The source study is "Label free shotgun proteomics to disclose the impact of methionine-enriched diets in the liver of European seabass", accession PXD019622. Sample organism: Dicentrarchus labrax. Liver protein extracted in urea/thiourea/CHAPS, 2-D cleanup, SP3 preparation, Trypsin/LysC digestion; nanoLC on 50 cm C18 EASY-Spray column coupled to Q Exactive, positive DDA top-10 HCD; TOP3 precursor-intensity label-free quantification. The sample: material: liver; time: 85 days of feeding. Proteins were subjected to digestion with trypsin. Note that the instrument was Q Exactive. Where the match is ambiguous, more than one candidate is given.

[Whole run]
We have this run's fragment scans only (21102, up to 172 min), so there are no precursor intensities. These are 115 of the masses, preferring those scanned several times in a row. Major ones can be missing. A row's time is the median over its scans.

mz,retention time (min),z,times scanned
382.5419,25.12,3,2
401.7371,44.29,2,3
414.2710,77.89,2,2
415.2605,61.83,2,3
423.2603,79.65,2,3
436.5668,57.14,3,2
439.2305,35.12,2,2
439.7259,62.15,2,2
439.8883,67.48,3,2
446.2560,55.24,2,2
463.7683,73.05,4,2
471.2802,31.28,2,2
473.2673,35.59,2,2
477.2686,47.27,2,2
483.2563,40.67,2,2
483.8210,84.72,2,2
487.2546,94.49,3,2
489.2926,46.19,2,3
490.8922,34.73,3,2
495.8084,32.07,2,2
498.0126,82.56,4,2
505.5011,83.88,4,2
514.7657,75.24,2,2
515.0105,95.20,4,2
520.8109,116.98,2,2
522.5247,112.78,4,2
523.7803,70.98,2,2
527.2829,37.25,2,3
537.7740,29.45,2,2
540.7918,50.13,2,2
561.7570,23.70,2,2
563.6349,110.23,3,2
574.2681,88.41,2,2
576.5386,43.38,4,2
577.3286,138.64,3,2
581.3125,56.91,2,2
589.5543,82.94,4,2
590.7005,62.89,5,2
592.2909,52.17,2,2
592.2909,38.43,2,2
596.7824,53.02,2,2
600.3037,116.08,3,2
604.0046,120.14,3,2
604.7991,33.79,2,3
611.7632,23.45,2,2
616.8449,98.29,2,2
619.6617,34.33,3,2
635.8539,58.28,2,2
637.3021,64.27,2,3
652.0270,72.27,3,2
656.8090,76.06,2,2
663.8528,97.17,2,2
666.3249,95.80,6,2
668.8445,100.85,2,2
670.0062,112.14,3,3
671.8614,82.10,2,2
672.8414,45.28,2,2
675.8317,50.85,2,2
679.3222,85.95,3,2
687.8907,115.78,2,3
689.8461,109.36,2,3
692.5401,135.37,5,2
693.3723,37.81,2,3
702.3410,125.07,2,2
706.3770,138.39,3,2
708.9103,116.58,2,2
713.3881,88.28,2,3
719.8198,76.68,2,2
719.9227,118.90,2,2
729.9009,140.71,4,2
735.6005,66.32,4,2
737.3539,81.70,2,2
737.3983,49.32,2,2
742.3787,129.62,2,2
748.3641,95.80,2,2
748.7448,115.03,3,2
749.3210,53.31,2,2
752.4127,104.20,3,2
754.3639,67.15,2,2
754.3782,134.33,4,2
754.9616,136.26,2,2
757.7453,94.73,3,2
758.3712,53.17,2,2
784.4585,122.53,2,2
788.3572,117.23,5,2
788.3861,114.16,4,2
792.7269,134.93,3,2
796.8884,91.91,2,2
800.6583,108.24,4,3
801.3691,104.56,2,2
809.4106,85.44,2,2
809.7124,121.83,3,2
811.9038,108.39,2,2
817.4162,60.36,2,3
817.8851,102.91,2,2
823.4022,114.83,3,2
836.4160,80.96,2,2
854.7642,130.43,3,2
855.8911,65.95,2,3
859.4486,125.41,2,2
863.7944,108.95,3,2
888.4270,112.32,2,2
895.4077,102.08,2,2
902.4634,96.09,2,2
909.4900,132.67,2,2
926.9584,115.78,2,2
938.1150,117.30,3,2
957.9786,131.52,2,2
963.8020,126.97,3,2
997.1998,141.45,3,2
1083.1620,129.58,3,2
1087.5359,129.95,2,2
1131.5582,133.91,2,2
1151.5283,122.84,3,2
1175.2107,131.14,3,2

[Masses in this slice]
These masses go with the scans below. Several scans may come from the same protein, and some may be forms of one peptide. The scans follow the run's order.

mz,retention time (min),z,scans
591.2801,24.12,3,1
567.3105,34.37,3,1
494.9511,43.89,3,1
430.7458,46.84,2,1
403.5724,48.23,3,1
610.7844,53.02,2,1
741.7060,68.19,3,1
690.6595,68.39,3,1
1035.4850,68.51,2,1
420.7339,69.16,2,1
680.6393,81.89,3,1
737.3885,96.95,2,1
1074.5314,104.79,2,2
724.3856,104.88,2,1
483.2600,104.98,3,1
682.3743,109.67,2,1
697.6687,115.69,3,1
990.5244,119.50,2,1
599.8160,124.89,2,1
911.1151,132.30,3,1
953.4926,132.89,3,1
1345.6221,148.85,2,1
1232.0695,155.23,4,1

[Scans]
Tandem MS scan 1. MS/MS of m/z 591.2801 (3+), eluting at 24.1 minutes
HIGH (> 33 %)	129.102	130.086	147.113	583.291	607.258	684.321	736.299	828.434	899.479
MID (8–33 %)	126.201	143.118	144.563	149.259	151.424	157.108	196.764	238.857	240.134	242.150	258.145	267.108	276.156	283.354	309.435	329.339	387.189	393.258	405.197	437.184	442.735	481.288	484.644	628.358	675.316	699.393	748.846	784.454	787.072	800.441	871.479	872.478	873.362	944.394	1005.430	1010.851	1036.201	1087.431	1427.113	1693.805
Annotation:
147.113 → y1 +K
276.156 → y2 +E
405.197 → y3 +E
607.258 → y5 +SD
736.299 → y6 +E
873.362 → y7 +H
437.184 → y7^2
944.394 → y8 +A
481.288 → b4
628.358 → b5 +F
699.393 → b6 +A
828.434 → b7 +E
899.479 → b8 +A
583.291 → b10^2 +HE
684.321 → b12^2 +SD
748.846 → b13^2 +E
129.102 → y1-H2O
130.086 → y1-NH3
258.145 → y2-H2O
387.189 → y3-H2O
675.316 → b12-H2O^2
800.441 → a7
871.479 → a8
267.108 → HE internal
872.478 → a8 iso1
Ranking: {"RPLNFAEAHESDEEK": 0.99}
Protein: Calpain, small subunit 1 b (capns1b, A0A8P4FZM4)

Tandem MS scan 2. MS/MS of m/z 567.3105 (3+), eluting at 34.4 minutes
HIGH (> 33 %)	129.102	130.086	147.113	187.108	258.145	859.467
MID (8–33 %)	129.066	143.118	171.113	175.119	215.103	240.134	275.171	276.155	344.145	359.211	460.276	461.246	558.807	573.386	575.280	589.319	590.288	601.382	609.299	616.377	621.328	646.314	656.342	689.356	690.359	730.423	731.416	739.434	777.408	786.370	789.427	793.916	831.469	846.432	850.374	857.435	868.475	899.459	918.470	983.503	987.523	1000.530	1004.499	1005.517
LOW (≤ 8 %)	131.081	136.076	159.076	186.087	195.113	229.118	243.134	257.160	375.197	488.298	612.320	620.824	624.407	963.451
Annotation: none
Ranking: unassigned

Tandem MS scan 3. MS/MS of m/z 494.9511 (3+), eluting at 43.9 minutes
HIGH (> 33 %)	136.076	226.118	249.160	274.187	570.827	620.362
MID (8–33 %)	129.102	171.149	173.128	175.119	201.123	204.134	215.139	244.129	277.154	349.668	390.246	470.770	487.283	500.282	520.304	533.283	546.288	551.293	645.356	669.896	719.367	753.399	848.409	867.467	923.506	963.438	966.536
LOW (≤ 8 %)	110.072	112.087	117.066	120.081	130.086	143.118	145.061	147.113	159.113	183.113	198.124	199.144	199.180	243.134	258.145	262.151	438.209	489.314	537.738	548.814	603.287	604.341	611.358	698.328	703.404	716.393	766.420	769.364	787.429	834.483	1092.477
Annotation:
175.119 → y1 +R
274.187 → y2 +V
500.282 → y4 +PE
470.770 → y8^2
520.304 → y9^2 +V
570.827 → y10^2 +T
620.362 → y11^2 +V
669.896 → y12^2 +V
145.061 → b2 +GS
244.129 → b3 +V
753.399 → y6-NH3
923.506 → y8-NH3
611.358 → y11-H2O^2
226.118 → b3-H2O
966.536 → b10-NH3
117.066 → a2
171.149 → VV-CO internal
173.128 → VT-CO internal
183.113 → VT-H2O internal
199.144 → VV internal
201.123 → VT internal
258.145 → TVG internal
112.087 → immonium R-NH3
Ranking: {"GSVVTVGINRPEVR": 0.99}
Protein: Zgc:101569 (A0A8C4GJX7)
Another precursor seems to contribute: AHGATIM[+15.9949]AAVGDAVGK/3 at m/z 495.59, with y1 147.113, y2 204.134, b5 438.209, y6 546.288, b6 551.293, y7 645.356, b7 698.328, y8 716.393, b8 769.364, y9 787.429

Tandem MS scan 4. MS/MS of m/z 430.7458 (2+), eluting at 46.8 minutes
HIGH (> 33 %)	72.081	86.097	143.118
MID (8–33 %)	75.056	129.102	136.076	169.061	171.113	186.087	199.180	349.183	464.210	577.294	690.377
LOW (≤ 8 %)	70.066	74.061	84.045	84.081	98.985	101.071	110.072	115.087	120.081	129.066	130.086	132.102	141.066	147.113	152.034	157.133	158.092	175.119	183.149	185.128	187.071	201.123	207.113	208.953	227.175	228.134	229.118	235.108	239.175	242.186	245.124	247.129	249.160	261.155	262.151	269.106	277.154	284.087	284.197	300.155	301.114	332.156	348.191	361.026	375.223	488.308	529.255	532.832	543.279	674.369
Annotation:
175.119 → y1 +R
262.151 → y2 +S
349.183 → y3 +S
464.210 → y4 +D
577.294 → y5 +L
690.377 → y6 +L
171.113 → b2 +GI
284.197 → b3 +L
158.092 → y1-NH3
245.124 → y2-NH3
332.156 → y3-NH3
143.118 → a2
199.180 → IL-CO internal
201.123 → LD-CO internal
227.175 → IL internal
229.118 → LD internal
86.097 → immonium L/I
Ranking: {"GILLDSSR": 0.99}
Protein: Beta-hexosaminidase (hexb, A0A8C4NR05)

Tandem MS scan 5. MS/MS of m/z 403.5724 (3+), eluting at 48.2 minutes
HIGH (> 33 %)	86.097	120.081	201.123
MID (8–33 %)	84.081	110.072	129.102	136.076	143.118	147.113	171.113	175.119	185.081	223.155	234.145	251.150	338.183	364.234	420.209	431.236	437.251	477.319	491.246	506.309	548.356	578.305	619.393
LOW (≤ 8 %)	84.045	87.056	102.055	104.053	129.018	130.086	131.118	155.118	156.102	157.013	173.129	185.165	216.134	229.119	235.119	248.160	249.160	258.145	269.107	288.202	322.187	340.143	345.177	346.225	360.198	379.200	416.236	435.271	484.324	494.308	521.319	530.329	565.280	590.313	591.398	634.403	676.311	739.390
Annotation:
147.113 → y1 +K
234.145 → y2 +S
420.209 → y4 +GE
491.246 → y5 +A
590.313 → y6 +V
251.150 → b2 +HL
364.234 → b3 +I
477.319 → b4 +L
548.356 → b5 +A
619.393 → b6 +A
129.102 → y1-H2O
130.086 → y1-NH3
216.134 → y2-H2O
345.177 → y3-H2O
346.225 → b3-H2O
223.155 → a2
591.398 → a6
143.118 → AV-CO internal
171.113 → AV internal
84.045 → immonium E-H2O
84.081 → immonium K-NH3
86.097 → immonium L/I
102.055 → immonium E
110.072 → immonium H
Ranking: {"HLILAAVAGESK": 0.99}
Protein: 14-3-3 protein epsilon (LOC127364314, A0A8C4E4C8)

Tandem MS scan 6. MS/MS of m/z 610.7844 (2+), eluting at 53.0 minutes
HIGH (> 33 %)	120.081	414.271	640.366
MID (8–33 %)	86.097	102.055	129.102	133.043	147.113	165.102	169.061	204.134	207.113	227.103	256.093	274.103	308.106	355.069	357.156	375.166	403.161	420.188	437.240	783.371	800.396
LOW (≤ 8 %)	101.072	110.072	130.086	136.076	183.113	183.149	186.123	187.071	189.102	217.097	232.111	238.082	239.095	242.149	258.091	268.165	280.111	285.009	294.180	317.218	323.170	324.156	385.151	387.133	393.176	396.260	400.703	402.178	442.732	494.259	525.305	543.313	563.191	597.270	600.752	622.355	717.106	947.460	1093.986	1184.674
Annotation:
147.113 → y1 +K
204.134 → y2 +G
317.218 → y3 +L
414.271 → y4 +P
543.313 → y5 +E
640.366 → y6 +P
800.396 → y7 +C[+57.0215]
400.703 → y7^2
947.460 → y8 +F
187.071 → b2 +EG
274.103 → b3 +S
129.102 → y1-H2O
130.086 → y1-NH3
186.123 → y2-H2O
396.260 → y4-H2O
525.305 → y5-H2O
622.355 → y6-H2O
783.371 → y7-NH3
169.061 → b2-H2O
256.093 → b3-H2O
403.161 → b4-H2O
563.191 → b5-H2O
102.055 → a1
227.103 → PE internal
258.091 → C[+57.0215]P internal
268.165 → PLG internal
280.111 → FC[+57.0215]-CO internal
308.106 → FC[+57.0215] internal
324.156 → PEP internal
387.133 → C[+57.0215]PE internal
437.240 → PEPL internal
494.259 → PEPLG internal
86.097 → immonium L/I
120.081 → immonium F
133.043 → immonium C(cam)
Ranking: {"EGSFC[+57.0215]PEPLGK": 0.99}
Protein: allantoinase (zgc:103559, A0A8P4GI96)

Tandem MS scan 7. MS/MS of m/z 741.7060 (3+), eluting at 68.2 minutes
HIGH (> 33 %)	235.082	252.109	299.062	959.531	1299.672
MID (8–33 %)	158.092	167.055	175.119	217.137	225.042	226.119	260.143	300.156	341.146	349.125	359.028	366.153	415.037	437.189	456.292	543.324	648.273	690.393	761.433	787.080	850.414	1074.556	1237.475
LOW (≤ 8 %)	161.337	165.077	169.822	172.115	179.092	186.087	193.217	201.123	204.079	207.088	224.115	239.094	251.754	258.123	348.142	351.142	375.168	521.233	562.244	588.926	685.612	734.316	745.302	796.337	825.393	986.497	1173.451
Annotation:
175.119 → y1 +R
456.292 → y4 +PLA
543.324 → y5 +S
690.393 → y6 +F
761.433 → y7 +A
959.531 → y9 +PT
1074.556 → y10 +D
1299.672 → y12 +PQ
986.497 → y18^2
252.109 → b2 +NH
366.153 → b3 +N
437.189 → b4 +A
796.337 → b7 +IDM
158.092 → y1-NH3
235.082 → b2-NH3
348.142 → b3-H2O
349.125 → b3-NH3
648.273 → b6-NH3
224.115 → a2
186.087 → NA internal
226.119 → PQ internal
260.143 → MK internal
300.156 → AID internal
341.146 → PQD internal
375.168 → DMK internal
Ranking: {"NHNAIDMKPQDPTAFSPLAR": 0.99}
Protein: Alpha glucosidase 2 (gaa2, A0A8C4NY26)

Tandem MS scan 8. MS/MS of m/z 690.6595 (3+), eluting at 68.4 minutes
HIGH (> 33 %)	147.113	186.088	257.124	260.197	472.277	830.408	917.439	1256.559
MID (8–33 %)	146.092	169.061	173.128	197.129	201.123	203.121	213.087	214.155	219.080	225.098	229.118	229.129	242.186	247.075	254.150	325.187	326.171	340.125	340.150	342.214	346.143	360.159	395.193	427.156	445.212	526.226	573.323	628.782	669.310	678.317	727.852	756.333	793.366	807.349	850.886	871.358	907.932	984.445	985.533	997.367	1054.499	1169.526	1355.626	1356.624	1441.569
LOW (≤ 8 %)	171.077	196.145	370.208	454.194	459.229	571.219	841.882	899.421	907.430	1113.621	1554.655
Annotation:
147.113 → y1 +K
260.197 → y2 +L
472.277 → y4 +PD
573.323 → y5 +T
830.408 → y7 +PC[+57.0215]
917.439 → y8 +S
1054.499 → y9 +H
1169.526 → y10 +D
1256.559 → y11 +S
628.782 → y11^2
1355.626 → y12 +V
678.317 → y12^2
727.852 → y13^2 +V
793.366 → y14^2 +M
850.886 → y15^2 +D
907.430 → y16^2 +I
257.124 → b3 +AGQ
370.208 → b4 +I
669.310 → b13^2
242.186 → y2-H2O
899.421 → y8-H2O
841.882 → y15-H2O^2
229.129 → a3
342.214 → a4
186.088 → GQ internal
201.123 → ID-CO internal
213.087 → PD internal
219.080 → DM-CO internal
225.098 → HS internal
229.118 → ID internal
247.075 → DM internal
326.171 → PDL internal
340.125 → SDH internal
346.143 → DMV internal
360.159 → IDM internal
427.156 → SDHS internal
445.212 → DMVV internal
459.229 → IDMV internal
571.219 → PC[+57.0215]TPD internal
1356.624 → y12 iso1
Ranking: {"AGQIDMVVSDHSPC[+57.0215]TPDLK": 0.99}
Protein: allantoinase (zgc:103559, A0A8P4GI96)

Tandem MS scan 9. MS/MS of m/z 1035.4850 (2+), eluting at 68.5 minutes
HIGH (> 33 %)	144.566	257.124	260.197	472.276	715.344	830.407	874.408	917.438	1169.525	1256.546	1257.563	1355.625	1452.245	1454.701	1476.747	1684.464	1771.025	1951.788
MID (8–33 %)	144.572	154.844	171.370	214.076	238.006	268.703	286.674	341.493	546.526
The same neutral mass as scan 8, in a different charge state and at about the same time. Recurring here: scan 8's b3, y2, y4, y7, y8, y10, y11 and y12.
Annotation:
260.197 → y2 +LK
472.276 → y4 +PD
830.407 → y7 +PC[+57.0215]T
917.438 → y8 +S
1169.525 → y10 +DH
1256.546 → y11 +S
1355.625 → y12 +V
1454.701 → y13 +V
257.124 → b3 +AGQ
715.344 → b7
Ranking: {"AGQIDMVVSDHSPC[+57.0215]TPDLK": 0.99}
Protein: allantoinase (zgc:103559, A0A8P4GI96)

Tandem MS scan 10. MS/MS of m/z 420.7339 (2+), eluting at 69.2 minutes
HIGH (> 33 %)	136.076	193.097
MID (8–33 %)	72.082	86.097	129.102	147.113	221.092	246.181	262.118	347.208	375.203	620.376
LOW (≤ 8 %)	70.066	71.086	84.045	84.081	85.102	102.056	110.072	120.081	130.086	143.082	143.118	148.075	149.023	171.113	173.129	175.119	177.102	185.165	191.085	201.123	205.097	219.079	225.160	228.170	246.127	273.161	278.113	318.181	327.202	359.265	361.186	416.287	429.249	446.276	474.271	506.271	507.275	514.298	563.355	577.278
Annotation:
147.113 → y1 +K
246.181 → y2 +V
359.265 → y3 +L
416.287 → y4 +G
563.355 → y5 +F
620.376 → y6 +G
221.092 → b2 +GY
278.113 → b3 +G
129.102 → y1-H2O
130.086 → y1-NH3
228.170 → y2-H2O
577.278 → b6-H2O
193.097 → a2
143.118 → GL-CO internal
171.113 → GL internal
177.102 → GF-CO internal
205.097 → GF internal
262.118 → GFG internal
318.181 → FGL internal
375.203 → GFGL internal
72.082 → immonium V
84.081 → immonium K-NH3
86.097 → immonium L/I
120.081 → immonium F
136.076 → immonium Y
Ranking: {"GYGFGLVK": 0.99}
Protein: Non-selective voltage-gated ion channel VDAC2 (vdac2, A0A8C4GVP1)

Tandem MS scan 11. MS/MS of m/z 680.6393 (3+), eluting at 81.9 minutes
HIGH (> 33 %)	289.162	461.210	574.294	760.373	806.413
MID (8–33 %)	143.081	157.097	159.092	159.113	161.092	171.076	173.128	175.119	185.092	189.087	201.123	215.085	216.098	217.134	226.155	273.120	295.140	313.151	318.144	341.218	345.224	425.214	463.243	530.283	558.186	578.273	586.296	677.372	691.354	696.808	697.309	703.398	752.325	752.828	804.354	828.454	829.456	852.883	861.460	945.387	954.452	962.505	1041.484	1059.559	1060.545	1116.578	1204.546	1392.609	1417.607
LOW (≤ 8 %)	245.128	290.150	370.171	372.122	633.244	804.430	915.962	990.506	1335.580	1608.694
Annotation:
175.119 → y1 +R
289.162 → y2 +N
461.210 → y4 +GD
574.294 → y5 +L
760.373 → y6 +W
954.452 → y8 +GH
1041.484 → y9 +S
1204.546 → y10 +Y
1335.580 → y11 +M
1392.609 → y12 +G
696.808 → y12^2
804.354 → y14^2 +SQ
852.883 → y15^2 +P
189.087 → b2 +ST
752.325 → y13-NH3^2
171.076 → b2-H2O
318.144 → b3-H2O
161.092 → a2
157.097 → PS-CO internal
185.092 → PS internal
216.098 → SQ internal
217.134 → FP-CO internal
245.128 → FP internal
273.120 → SQG internal
295.140 → PSQ-H2O internal
313.151 → PSQ internal
370.171 → PSQG internal
159.092 → immonium W
697.309 → y12^2 iso1
752.828 → y13-NH3^2 iso1
Ranking: {"STFPSQGMYSGHWLGDNR": 0.99}
Protein: Alpha glucosidase 2 (gaa2, A0A8C4NY26)

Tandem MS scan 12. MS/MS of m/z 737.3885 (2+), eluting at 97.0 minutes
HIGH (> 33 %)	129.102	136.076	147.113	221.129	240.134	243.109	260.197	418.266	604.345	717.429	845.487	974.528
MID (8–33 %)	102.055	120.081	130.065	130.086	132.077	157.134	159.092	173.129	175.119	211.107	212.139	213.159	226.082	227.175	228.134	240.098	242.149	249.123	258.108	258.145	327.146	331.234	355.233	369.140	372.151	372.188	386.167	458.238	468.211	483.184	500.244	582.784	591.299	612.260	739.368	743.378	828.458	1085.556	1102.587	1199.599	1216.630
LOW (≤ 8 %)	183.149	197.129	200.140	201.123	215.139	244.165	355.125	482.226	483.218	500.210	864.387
Annotation:
147.113 → y1 +K
260.197 → y2 +L
331.234 → y3 +A
418.266 → y4 +S
604.345 → y5 +W
717.429 → y6 +L
845.487 → y7 +Q
974.528 → y8 +E
1102.587 → y9 +Q
1216.630 → y10 +N
258.145 → b3 +GSI
372.188 → b4 +N
500.244 → b5 +Q
129.102 → y1-H2O
130.086 → y1-NH3
828.458 → y7-NH3
1085.556 → y9-NH3
1199.599 → y10-NH3
240.134 → b3-H2O
483.218 → b5-NH3
612.260 → b6-NH3
173.129 → SI-CO internal
200.140 → IN-CO internal
201.123 → SI internal
228.134 → IN internal
240.098 → QE-H2O internal
242.149 → QL internal
243.109 → NQ internal
258.108 → QE internal
372.151 → NQE internal
386.167 → QEQ internal
458.238 → LWSA internal
500.210 → NQEQ internal
102.055 → immonium E
159.092 → immonium W
Ranking: {"GSINQEQLWSALK": 0.99}
Protein: allantoinase (zgc:103559, A0A8P4GI96)

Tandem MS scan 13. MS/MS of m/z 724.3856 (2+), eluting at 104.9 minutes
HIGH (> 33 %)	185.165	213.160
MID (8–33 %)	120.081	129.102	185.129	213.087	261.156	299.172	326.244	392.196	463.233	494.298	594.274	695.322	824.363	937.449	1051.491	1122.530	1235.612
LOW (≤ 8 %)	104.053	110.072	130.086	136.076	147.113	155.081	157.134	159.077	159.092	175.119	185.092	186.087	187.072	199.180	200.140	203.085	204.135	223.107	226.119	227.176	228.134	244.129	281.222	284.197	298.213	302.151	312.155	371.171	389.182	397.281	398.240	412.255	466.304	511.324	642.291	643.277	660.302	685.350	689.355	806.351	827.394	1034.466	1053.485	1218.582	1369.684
Annotation:
147.113 → y1 +K
261.156 → y2 +N
392.196 → y3 +M
463.233 → y4 +A
594.274 → y5 +M
695.322 → y6 +T
824.363 → y7 +E
937.449 → y8 +L
1051.491 → y9 +N
1122.530 → y10 +A
1235.612 → y11 +L
213.160 → b2 +VI
326.244 → b3 +L
397.281 → b4 +A
511.324 → b5 +N
129.102 → y1-H2O
130.086 → y1-NH3
244.129 → y2-NH3
806.351 → y7-H2O
1034.466 → y9-NH3
1218.582 → y11-NH3
494.298 → b5-NH3
185.165 → a2
157.134 → LA-CO internal
185.129 → LA internal
186.087 → AN internal
199.180 → IL-CO internal
200.140 → NL-CO internal
203.085 → MA internal
227.176 → IL internal
228.134 → NL internal
298.213 → ILA internal
299.172 → LAN internal
412.255 → ILAN internal
104.053 → immonium M
Ranking: {"VILANLETMAMNK": 0.99}
Protein: Beta-hexosaminidase (hexb, A0A8C4NR05)

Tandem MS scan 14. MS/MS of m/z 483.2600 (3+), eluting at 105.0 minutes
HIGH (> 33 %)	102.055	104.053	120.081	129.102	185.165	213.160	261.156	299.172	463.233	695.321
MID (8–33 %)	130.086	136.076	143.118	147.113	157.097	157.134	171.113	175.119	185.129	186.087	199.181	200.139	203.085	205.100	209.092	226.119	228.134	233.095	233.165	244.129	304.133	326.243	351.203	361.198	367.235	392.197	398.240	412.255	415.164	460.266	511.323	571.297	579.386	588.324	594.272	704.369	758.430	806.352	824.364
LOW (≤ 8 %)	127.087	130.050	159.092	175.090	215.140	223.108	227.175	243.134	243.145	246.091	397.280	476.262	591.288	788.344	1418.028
The same neutral mass as scan 13, at another charge and at about the same time. The peaks in common include that scan's b5, y1, y2, y3, y4, y5, y6 and y7.
Annotation:
147.113 → y1 +K
261.156 → y2 +N
392.197 → y3 +M
463.233 → y4 +A
594.272 → y5 +M
695.321 → y6 +T
824.364 → y7 +E
213.160 → b2 +VI
326.243 → b3 +L
397.280 → b4 +A
511.323 → b5 +N
129.102 → y1-H2O
130.086 → y1-NH3
243.145 → y2-H2O
244.129 → y2-NH3
806.352 → y7-H2O
185.165 → a2
157.134 → LA-CO internal
175.090 → MA-CO internal
185.129 → LA internal
186.087 → AN internal
199.181 → IL-CO internal
200.139 → NL-CO internal
203.085 → MA internal
205.100 → TM-CO internal
215.140 → LE-CO internal
227.175 → IL internal
228.134 → NL internal
233.095 → TM internal
243.134 → LE internal
246.091 → MN internal
299.172 → LAN internal
304.133 → TMA internal
412.255 → ILAN internal
102.055 → immonium E
104.053 → immonium M
Ranking: {"VILANLETMAMNK": 0.99}
Protein: Beta-hexosaminidase (hexb, A0A8C4NR05)

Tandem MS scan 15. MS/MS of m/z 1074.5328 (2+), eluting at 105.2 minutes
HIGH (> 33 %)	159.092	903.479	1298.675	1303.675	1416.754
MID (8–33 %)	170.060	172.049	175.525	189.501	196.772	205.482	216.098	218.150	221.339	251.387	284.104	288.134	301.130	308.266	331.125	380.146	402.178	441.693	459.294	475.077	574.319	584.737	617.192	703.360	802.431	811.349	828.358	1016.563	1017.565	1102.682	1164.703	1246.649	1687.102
Annotation:
218.150 → y2 +AK
459.294 → y4 +QI
574.319 → y5 +D
703.360 → y6 +E
802.431 → y7 +V
903.479 → y8 +T
1016.563 → y9 +I
1246.649 → y11 +TE
1303.675 → y12 +G
1416.754 → y13 +L
301.130 → b2 +WN
402.178 → b3 +T
284.104 → b2-NH3
828.358 → b7-NH3
216.098 → NT internal
331.125 → NTD internal
159.092 → immonium W
1017.565 → y9 iso1
Ranking: {"WNTDNTLGTEITVEDQIAK": 0.90}
Protein: Non-selective voltage-gated ion channel VDAC2 (vdac2, A0A8C4GVP1)

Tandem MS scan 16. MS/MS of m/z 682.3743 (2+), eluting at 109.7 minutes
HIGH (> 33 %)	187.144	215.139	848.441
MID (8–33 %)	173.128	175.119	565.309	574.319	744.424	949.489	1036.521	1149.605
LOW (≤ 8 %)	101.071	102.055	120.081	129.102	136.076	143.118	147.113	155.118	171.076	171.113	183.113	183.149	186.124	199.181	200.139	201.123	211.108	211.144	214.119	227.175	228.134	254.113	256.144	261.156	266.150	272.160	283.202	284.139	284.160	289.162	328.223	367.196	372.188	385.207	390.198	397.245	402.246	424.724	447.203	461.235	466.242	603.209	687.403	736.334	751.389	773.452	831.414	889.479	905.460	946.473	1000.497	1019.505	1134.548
Annotation:
175.119 → y1 +R
289.162 → y2 +N
402.246 → y3 +L
565.309 → y4 +Y
751.389 → y5 +W
848.441 → y6 +P
424.724 → y6^2
949.489 → y7 +T
1036.521 → y8 +S
1149.605 → y9 +L
215.139 → b2 +TL
328.223 → b3 +L
831.414 → y6-NH3
466.242 → y7-H2O^2
397.245 → b4-H2O
187.144 → a2
173.128 → LS-CO internal
183.113 → LS-H2O internal
199.181 → LL-CO internal
200.139 → LN-CO internal
201.123 → LS internal
227.175 → LL internal
228.134 → LN internal
256.144 → PW-CO internal
284.139 → PW internal
447.203 → PWY internal
136.076 → immonium Y
Ranking: {"TLLSTPWYLNR": 0.99}
Protein: a variant or close relative of Beta-hexosaminidase (hexb, A0A8C4NR05)
Another precursor seems to contribute: TLGLSDSGEEVNVGILAEGGK/3 at m/z 682.35, with y1 147.113, y3 261.156, b3 272.160, y4 390.198, y5 461.235, y6 574.319, y7 687.403, y8 744.424

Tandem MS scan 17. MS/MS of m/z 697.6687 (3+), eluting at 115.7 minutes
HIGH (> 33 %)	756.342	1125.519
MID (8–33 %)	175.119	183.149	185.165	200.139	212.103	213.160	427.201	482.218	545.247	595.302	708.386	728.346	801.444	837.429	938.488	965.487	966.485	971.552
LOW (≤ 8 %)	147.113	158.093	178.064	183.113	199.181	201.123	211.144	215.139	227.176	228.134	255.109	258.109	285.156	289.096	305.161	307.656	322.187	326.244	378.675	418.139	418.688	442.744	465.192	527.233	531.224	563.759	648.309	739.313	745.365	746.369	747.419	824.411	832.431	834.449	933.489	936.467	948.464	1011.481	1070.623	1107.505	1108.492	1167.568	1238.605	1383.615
Annotation:
175.119 → y1 +R
322.187 → y2 +F
482.218 → y3 +C[+57.0215]
595.302 → y4 +I
708.386 → y5 +I
837.429 → y6 +E
965.487 → y7 +Q
1125.519 → y8 +C[+57.0215]
1238.605 → y9 +L
545.247 → b4
756.342 → b6 +PN
378.675 → b6^2
427.201 → b7^2 +P
966.485 → b8 +L
563.759 → b9^2 +C[+57.0215]
1383.615 → b11 +QE
158.093 → y1-NH3
305.161 → y2-NH3
465.192 → y3-NH3
1107.505 → y8-H2O
255.109 → b2-NH3
527.233 → b4-H2O
739.313 → b6-NH3
418.688 → b7-NH3^2
948.464 → b8-H2O
1108.492 → b9-H2O
728.346 → a6
938.488 → a8
183.149 → PL-CO internal
199.181 → II-CO internal
211.144 → PL internal
212.103 → PN internal
227.176 → II internal
258.109 → QE internal
289.096 → C[+57.0215]Q internal
418.139 → C[+57.0215]QE internal
531.224 → LC[+57.0215]QE internal
Ranking: {"DRWSPNPLC[+57.0215]QEIIC[+57.0215]FR": 0.99}
Protein: Sushi domain-containing protein (A0A8C4NNZ1)

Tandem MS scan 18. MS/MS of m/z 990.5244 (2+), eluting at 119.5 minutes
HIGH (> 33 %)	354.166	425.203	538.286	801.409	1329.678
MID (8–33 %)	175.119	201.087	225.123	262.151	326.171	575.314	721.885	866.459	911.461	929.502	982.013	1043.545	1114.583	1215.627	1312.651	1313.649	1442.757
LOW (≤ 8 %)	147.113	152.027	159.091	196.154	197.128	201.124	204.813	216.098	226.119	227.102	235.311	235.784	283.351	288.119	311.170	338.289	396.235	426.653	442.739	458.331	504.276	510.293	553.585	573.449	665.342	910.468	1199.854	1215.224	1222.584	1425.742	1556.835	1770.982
Annotation: none
Ranking: unknown

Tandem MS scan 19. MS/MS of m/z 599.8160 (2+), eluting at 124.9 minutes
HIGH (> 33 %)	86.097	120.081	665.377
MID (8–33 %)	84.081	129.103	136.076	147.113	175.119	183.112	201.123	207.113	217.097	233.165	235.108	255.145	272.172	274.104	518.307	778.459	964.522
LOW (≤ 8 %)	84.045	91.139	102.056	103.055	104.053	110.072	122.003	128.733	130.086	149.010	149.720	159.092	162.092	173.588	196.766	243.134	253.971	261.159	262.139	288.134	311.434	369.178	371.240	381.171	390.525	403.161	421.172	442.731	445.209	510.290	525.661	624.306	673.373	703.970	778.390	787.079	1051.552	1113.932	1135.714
Annotation:
175.119 → y1 +R
272.172 → y2 +P
371.240 → y3 +V
518.307 → y4 +F
665.377 → y5 +F
778.459 → y6 +L
964.522 → y8 +AD
1051.552 → y9 +S
235.108 → b2 +FS
421.172 → b4 +AD
255.145 → y2-NH3
217.097 → b2-H2O
288.134 → b3-H2O
403.161 → b4-H2O
207.113 → a2
233.165 → LF-CO internal
261.159 → LF internal
274.104 → SAD internal
86.097 → immonium L/I
120.081 → immonium F
Ranking: {"FSADLFFVPR": 0.99}
Protein: Protein archease (A0A8C4EC29)

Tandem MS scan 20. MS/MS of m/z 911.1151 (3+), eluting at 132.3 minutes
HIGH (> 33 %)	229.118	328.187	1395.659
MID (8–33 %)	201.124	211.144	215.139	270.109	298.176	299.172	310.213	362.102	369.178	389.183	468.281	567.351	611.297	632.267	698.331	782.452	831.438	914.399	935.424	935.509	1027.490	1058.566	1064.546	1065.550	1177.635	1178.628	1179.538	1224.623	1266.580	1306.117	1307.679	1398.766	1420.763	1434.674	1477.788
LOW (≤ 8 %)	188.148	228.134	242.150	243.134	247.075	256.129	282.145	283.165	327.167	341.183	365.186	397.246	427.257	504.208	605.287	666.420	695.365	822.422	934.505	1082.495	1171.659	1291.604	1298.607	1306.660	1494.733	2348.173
Annotation:
605.287 → y6
935.424 → y9 +GC[+57.0215]L
1082.495 → y10 +F
1179.538 → y11 +P
1266.580 → y12 +S
1434.674 → y14 +PA
468.281 → b5
567.351 → b6 +V
666.420 → b7 +V
935.509 → b10 +PGD
201.124 → y2-NH3
Ranking: {"AVSPLVVPGDFSQPASPFGC[+57.0215]LDNSAAK": 0.90}
Protein: DUF4592 domain-containing protein (zgc:66433, A0A8C4EEE3)

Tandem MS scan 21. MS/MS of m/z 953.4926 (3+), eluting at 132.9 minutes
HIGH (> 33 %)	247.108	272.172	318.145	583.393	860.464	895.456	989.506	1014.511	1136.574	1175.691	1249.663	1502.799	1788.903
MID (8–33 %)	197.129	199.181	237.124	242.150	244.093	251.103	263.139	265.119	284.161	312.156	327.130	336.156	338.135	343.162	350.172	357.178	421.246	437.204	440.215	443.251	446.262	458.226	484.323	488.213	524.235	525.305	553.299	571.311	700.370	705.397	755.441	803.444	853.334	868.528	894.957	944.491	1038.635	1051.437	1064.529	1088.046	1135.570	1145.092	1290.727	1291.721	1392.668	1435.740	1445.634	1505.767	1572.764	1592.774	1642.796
Annotation:
484.323 → y4
583.393 → y5 +V
755.441 → y7 +GD
868.528 → y8 +I
1038.635 → y10 +GL
1175.691 → y11 +H
1290.727 → y12 +D
1502.799 → y14 +PD
1014.511 → y20^2
1088.046 → y21^2 +F
242.150 → b2 +LQ
357.178 → b3 +D
458.226 → b4 +T
571.311 → b5 +I
440.215 → b4-H2O
553.299 → b5-H2O
244.093 → EGG internal
312.156 → DVP internal
443.251 → DTIL internal
1291.721 → y12 iso1
Ranking: {"LQDTILFPEGGGQPDDHGLIGDVPVLR": 0.99}
Protein: Alanyl-tRNA synthetase domain-containing protein 1 (AARSD1, E6ZGR4)
Another precursor seems to contribute: VAGDEWLFEGPGTYIPR/2 at m/z 953.97, with y2 272.172, b4 343.162, y7 803.444, y8 860.464, y9 989.506, y10 1136.574, y11 1249.663, y12 1435.740

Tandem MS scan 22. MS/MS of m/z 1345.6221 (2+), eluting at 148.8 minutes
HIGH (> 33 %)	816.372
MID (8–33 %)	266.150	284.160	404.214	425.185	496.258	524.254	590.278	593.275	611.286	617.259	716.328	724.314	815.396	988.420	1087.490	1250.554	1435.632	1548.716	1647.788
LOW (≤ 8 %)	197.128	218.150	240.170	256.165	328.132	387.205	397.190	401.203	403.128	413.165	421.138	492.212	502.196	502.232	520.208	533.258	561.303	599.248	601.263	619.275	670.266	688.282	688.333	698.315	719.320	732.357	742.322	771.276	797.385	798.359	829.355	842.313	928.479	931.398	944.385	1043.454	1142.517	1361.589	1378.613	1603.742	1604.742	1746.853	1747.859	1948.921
Annotation: none
Ranking: unidentified

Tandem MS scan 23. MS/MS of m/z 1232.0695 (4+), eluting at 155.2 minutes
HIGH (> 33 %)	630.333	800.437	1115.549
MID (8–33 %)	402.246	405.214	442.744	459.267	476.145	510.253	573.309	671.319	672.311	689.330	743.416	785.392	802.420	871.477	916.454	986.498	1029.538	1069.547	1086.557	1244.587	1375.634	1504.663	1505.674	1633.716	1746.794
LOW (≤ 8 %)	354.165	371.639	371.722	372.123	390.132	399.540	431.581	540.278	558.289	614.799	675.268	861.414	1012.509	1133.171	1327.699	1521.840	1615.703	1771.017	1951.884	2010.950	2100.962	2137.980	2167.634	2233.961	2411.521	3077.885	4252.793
Annotation:
402.246 → y4
459.267 → y5 +G
573.309 → y6 +N
630.333 → y7 +G
743.416 → y8 +L
800.437 → y9 +G
871.477 → y10 +A
986.498 → y11 +D
1115.549 → y12 +E
1244.587 → y13 +E
1375.634 → y14 +M
1504.663 → y15 +E
1633.716 → y16 +E
1746.794 → y17 +L
558.289 → b5
689.330 → b6 +M
802.420 → b7 +I
916.454 → b8 +N
1029.538 → b9 +L
1086.557 → b10 +G
1327.699 → b12 +LQ
1615.703 → y16-H2O
540.278 → b5-H2O
671.319 → b6-H2O
672.311 → b6-NH3
785.392 → b7-NH3
1012.509 → b9-NH3
1069.547 → b10-NH3
372.123 → MEE-H2O internal
390.132 → MEE internal
405.214 → IYQ internal
476.145 → AC[+57.0215]DE internal
1505.674 → y15 iso1
Ranking: {"TLQNTMINLGLQNAC[+57.0215]DEAIYQLGLDMEELEEMEEDAGLGNGGLGR": 0.90}

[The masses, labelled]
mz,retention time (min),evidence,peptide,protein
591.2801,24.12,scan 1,RPLNFAEAHESDEEK,capns1b
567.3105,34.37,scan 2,unknown,-
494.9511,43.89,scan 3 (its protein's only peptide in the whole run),GSVVTVGINRPEVR,Zgc:101569 (A0A8C4GJX7) (rests on one peptide)
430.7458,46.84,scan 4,GILLDSSR,hexb
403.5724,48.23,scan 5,HLILAAVAGESK,14-3-3 protein epsilon (A0A8C4E4C8)
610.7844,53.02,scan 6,EGSFC[+57.0215]PEPLGK,allantoinase (A0A8P4GI96)
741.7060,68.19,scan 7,NHNAIDMKPQDPTAFSPLAR,gaa2
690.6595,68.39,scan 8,AGQIDMVVSDHSPC[+57.0215]TPDLK,allantoinase (A0A8P4GI96)
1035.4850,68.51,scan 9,AGQIDMVVSDHSPC[+57.0215]TPDLK,allantoinase (A0A8P4GI96)
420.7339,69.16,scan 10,GYGFGLVK,vdac2
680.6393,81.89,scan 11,STFPSQGMYSGHWLGDNR,gaa2
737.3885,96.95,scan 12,GSINQEQLWSALK,allantoinase (A0A8P4GI96)
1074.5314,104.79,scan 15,WNTDNTLGTEITVEDQIAK,vdac2
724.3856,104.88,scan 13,VILANLETMAMNK,hexb
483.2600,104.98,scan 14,VILANLETMAMNK,hexb
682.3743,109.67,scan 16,TLLSTPWYLNR,a variant or close relative of hexb
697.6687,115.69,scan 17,DRWSPNPLC[+57.0215]QEIIC[+57.0215]FR,Sushi domain-containing protein (A0A8C4NNZ1)
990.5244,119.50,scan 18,unknown,-
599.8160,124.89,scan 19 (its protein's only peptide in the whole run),FSADLFFVPR,Protein archease (A0A8C4EC29) (rests on one peptide)
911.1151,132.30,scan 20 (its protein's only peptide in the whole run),AVSPLVVPGDFSQPASPFGC[+57.0215]LDNSAAK,DUF4592 domain-containing protein (A0A8C4EEE3) (rests on one peptide)
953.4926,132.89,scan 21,LQDTILFPEGGGQPDDHGLIGDVPVLR,AARSD1
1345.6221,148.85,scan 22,unknown,-
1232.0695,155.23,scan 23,TLQNTMINLGLQNAC[+57.0215]DEAIYQLGLDMEELEEMEEDAGLGNGGLGR,-

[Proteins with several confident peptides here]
- Scans 4, 13, 14 and 16: 3 peptides of Beta-hexosaminidase (hexb, A0A8C4NR05) or of its close relatives.
- Scans 6, 8, 9 and 12: 3 peptides of allantoinase (zgc:103559, A0A8P4GI96). These scans cover residues 292-323 and 437-447 of its 452 residues.
- Scans 7 and 11: 2 peptides of Alpha glucosidase 2 (gaa2, A0A8C4NY26). These scans cover residues 636-653 and 708-727 of its 970 residues.
- Scans 10 and 15: 2 peptides of Non-selective voltage-gated ion channel VDAC2 (vdac2, A0A8C4GVP1). These scans cover residues 89-96 and 143-161 of its 351 residues.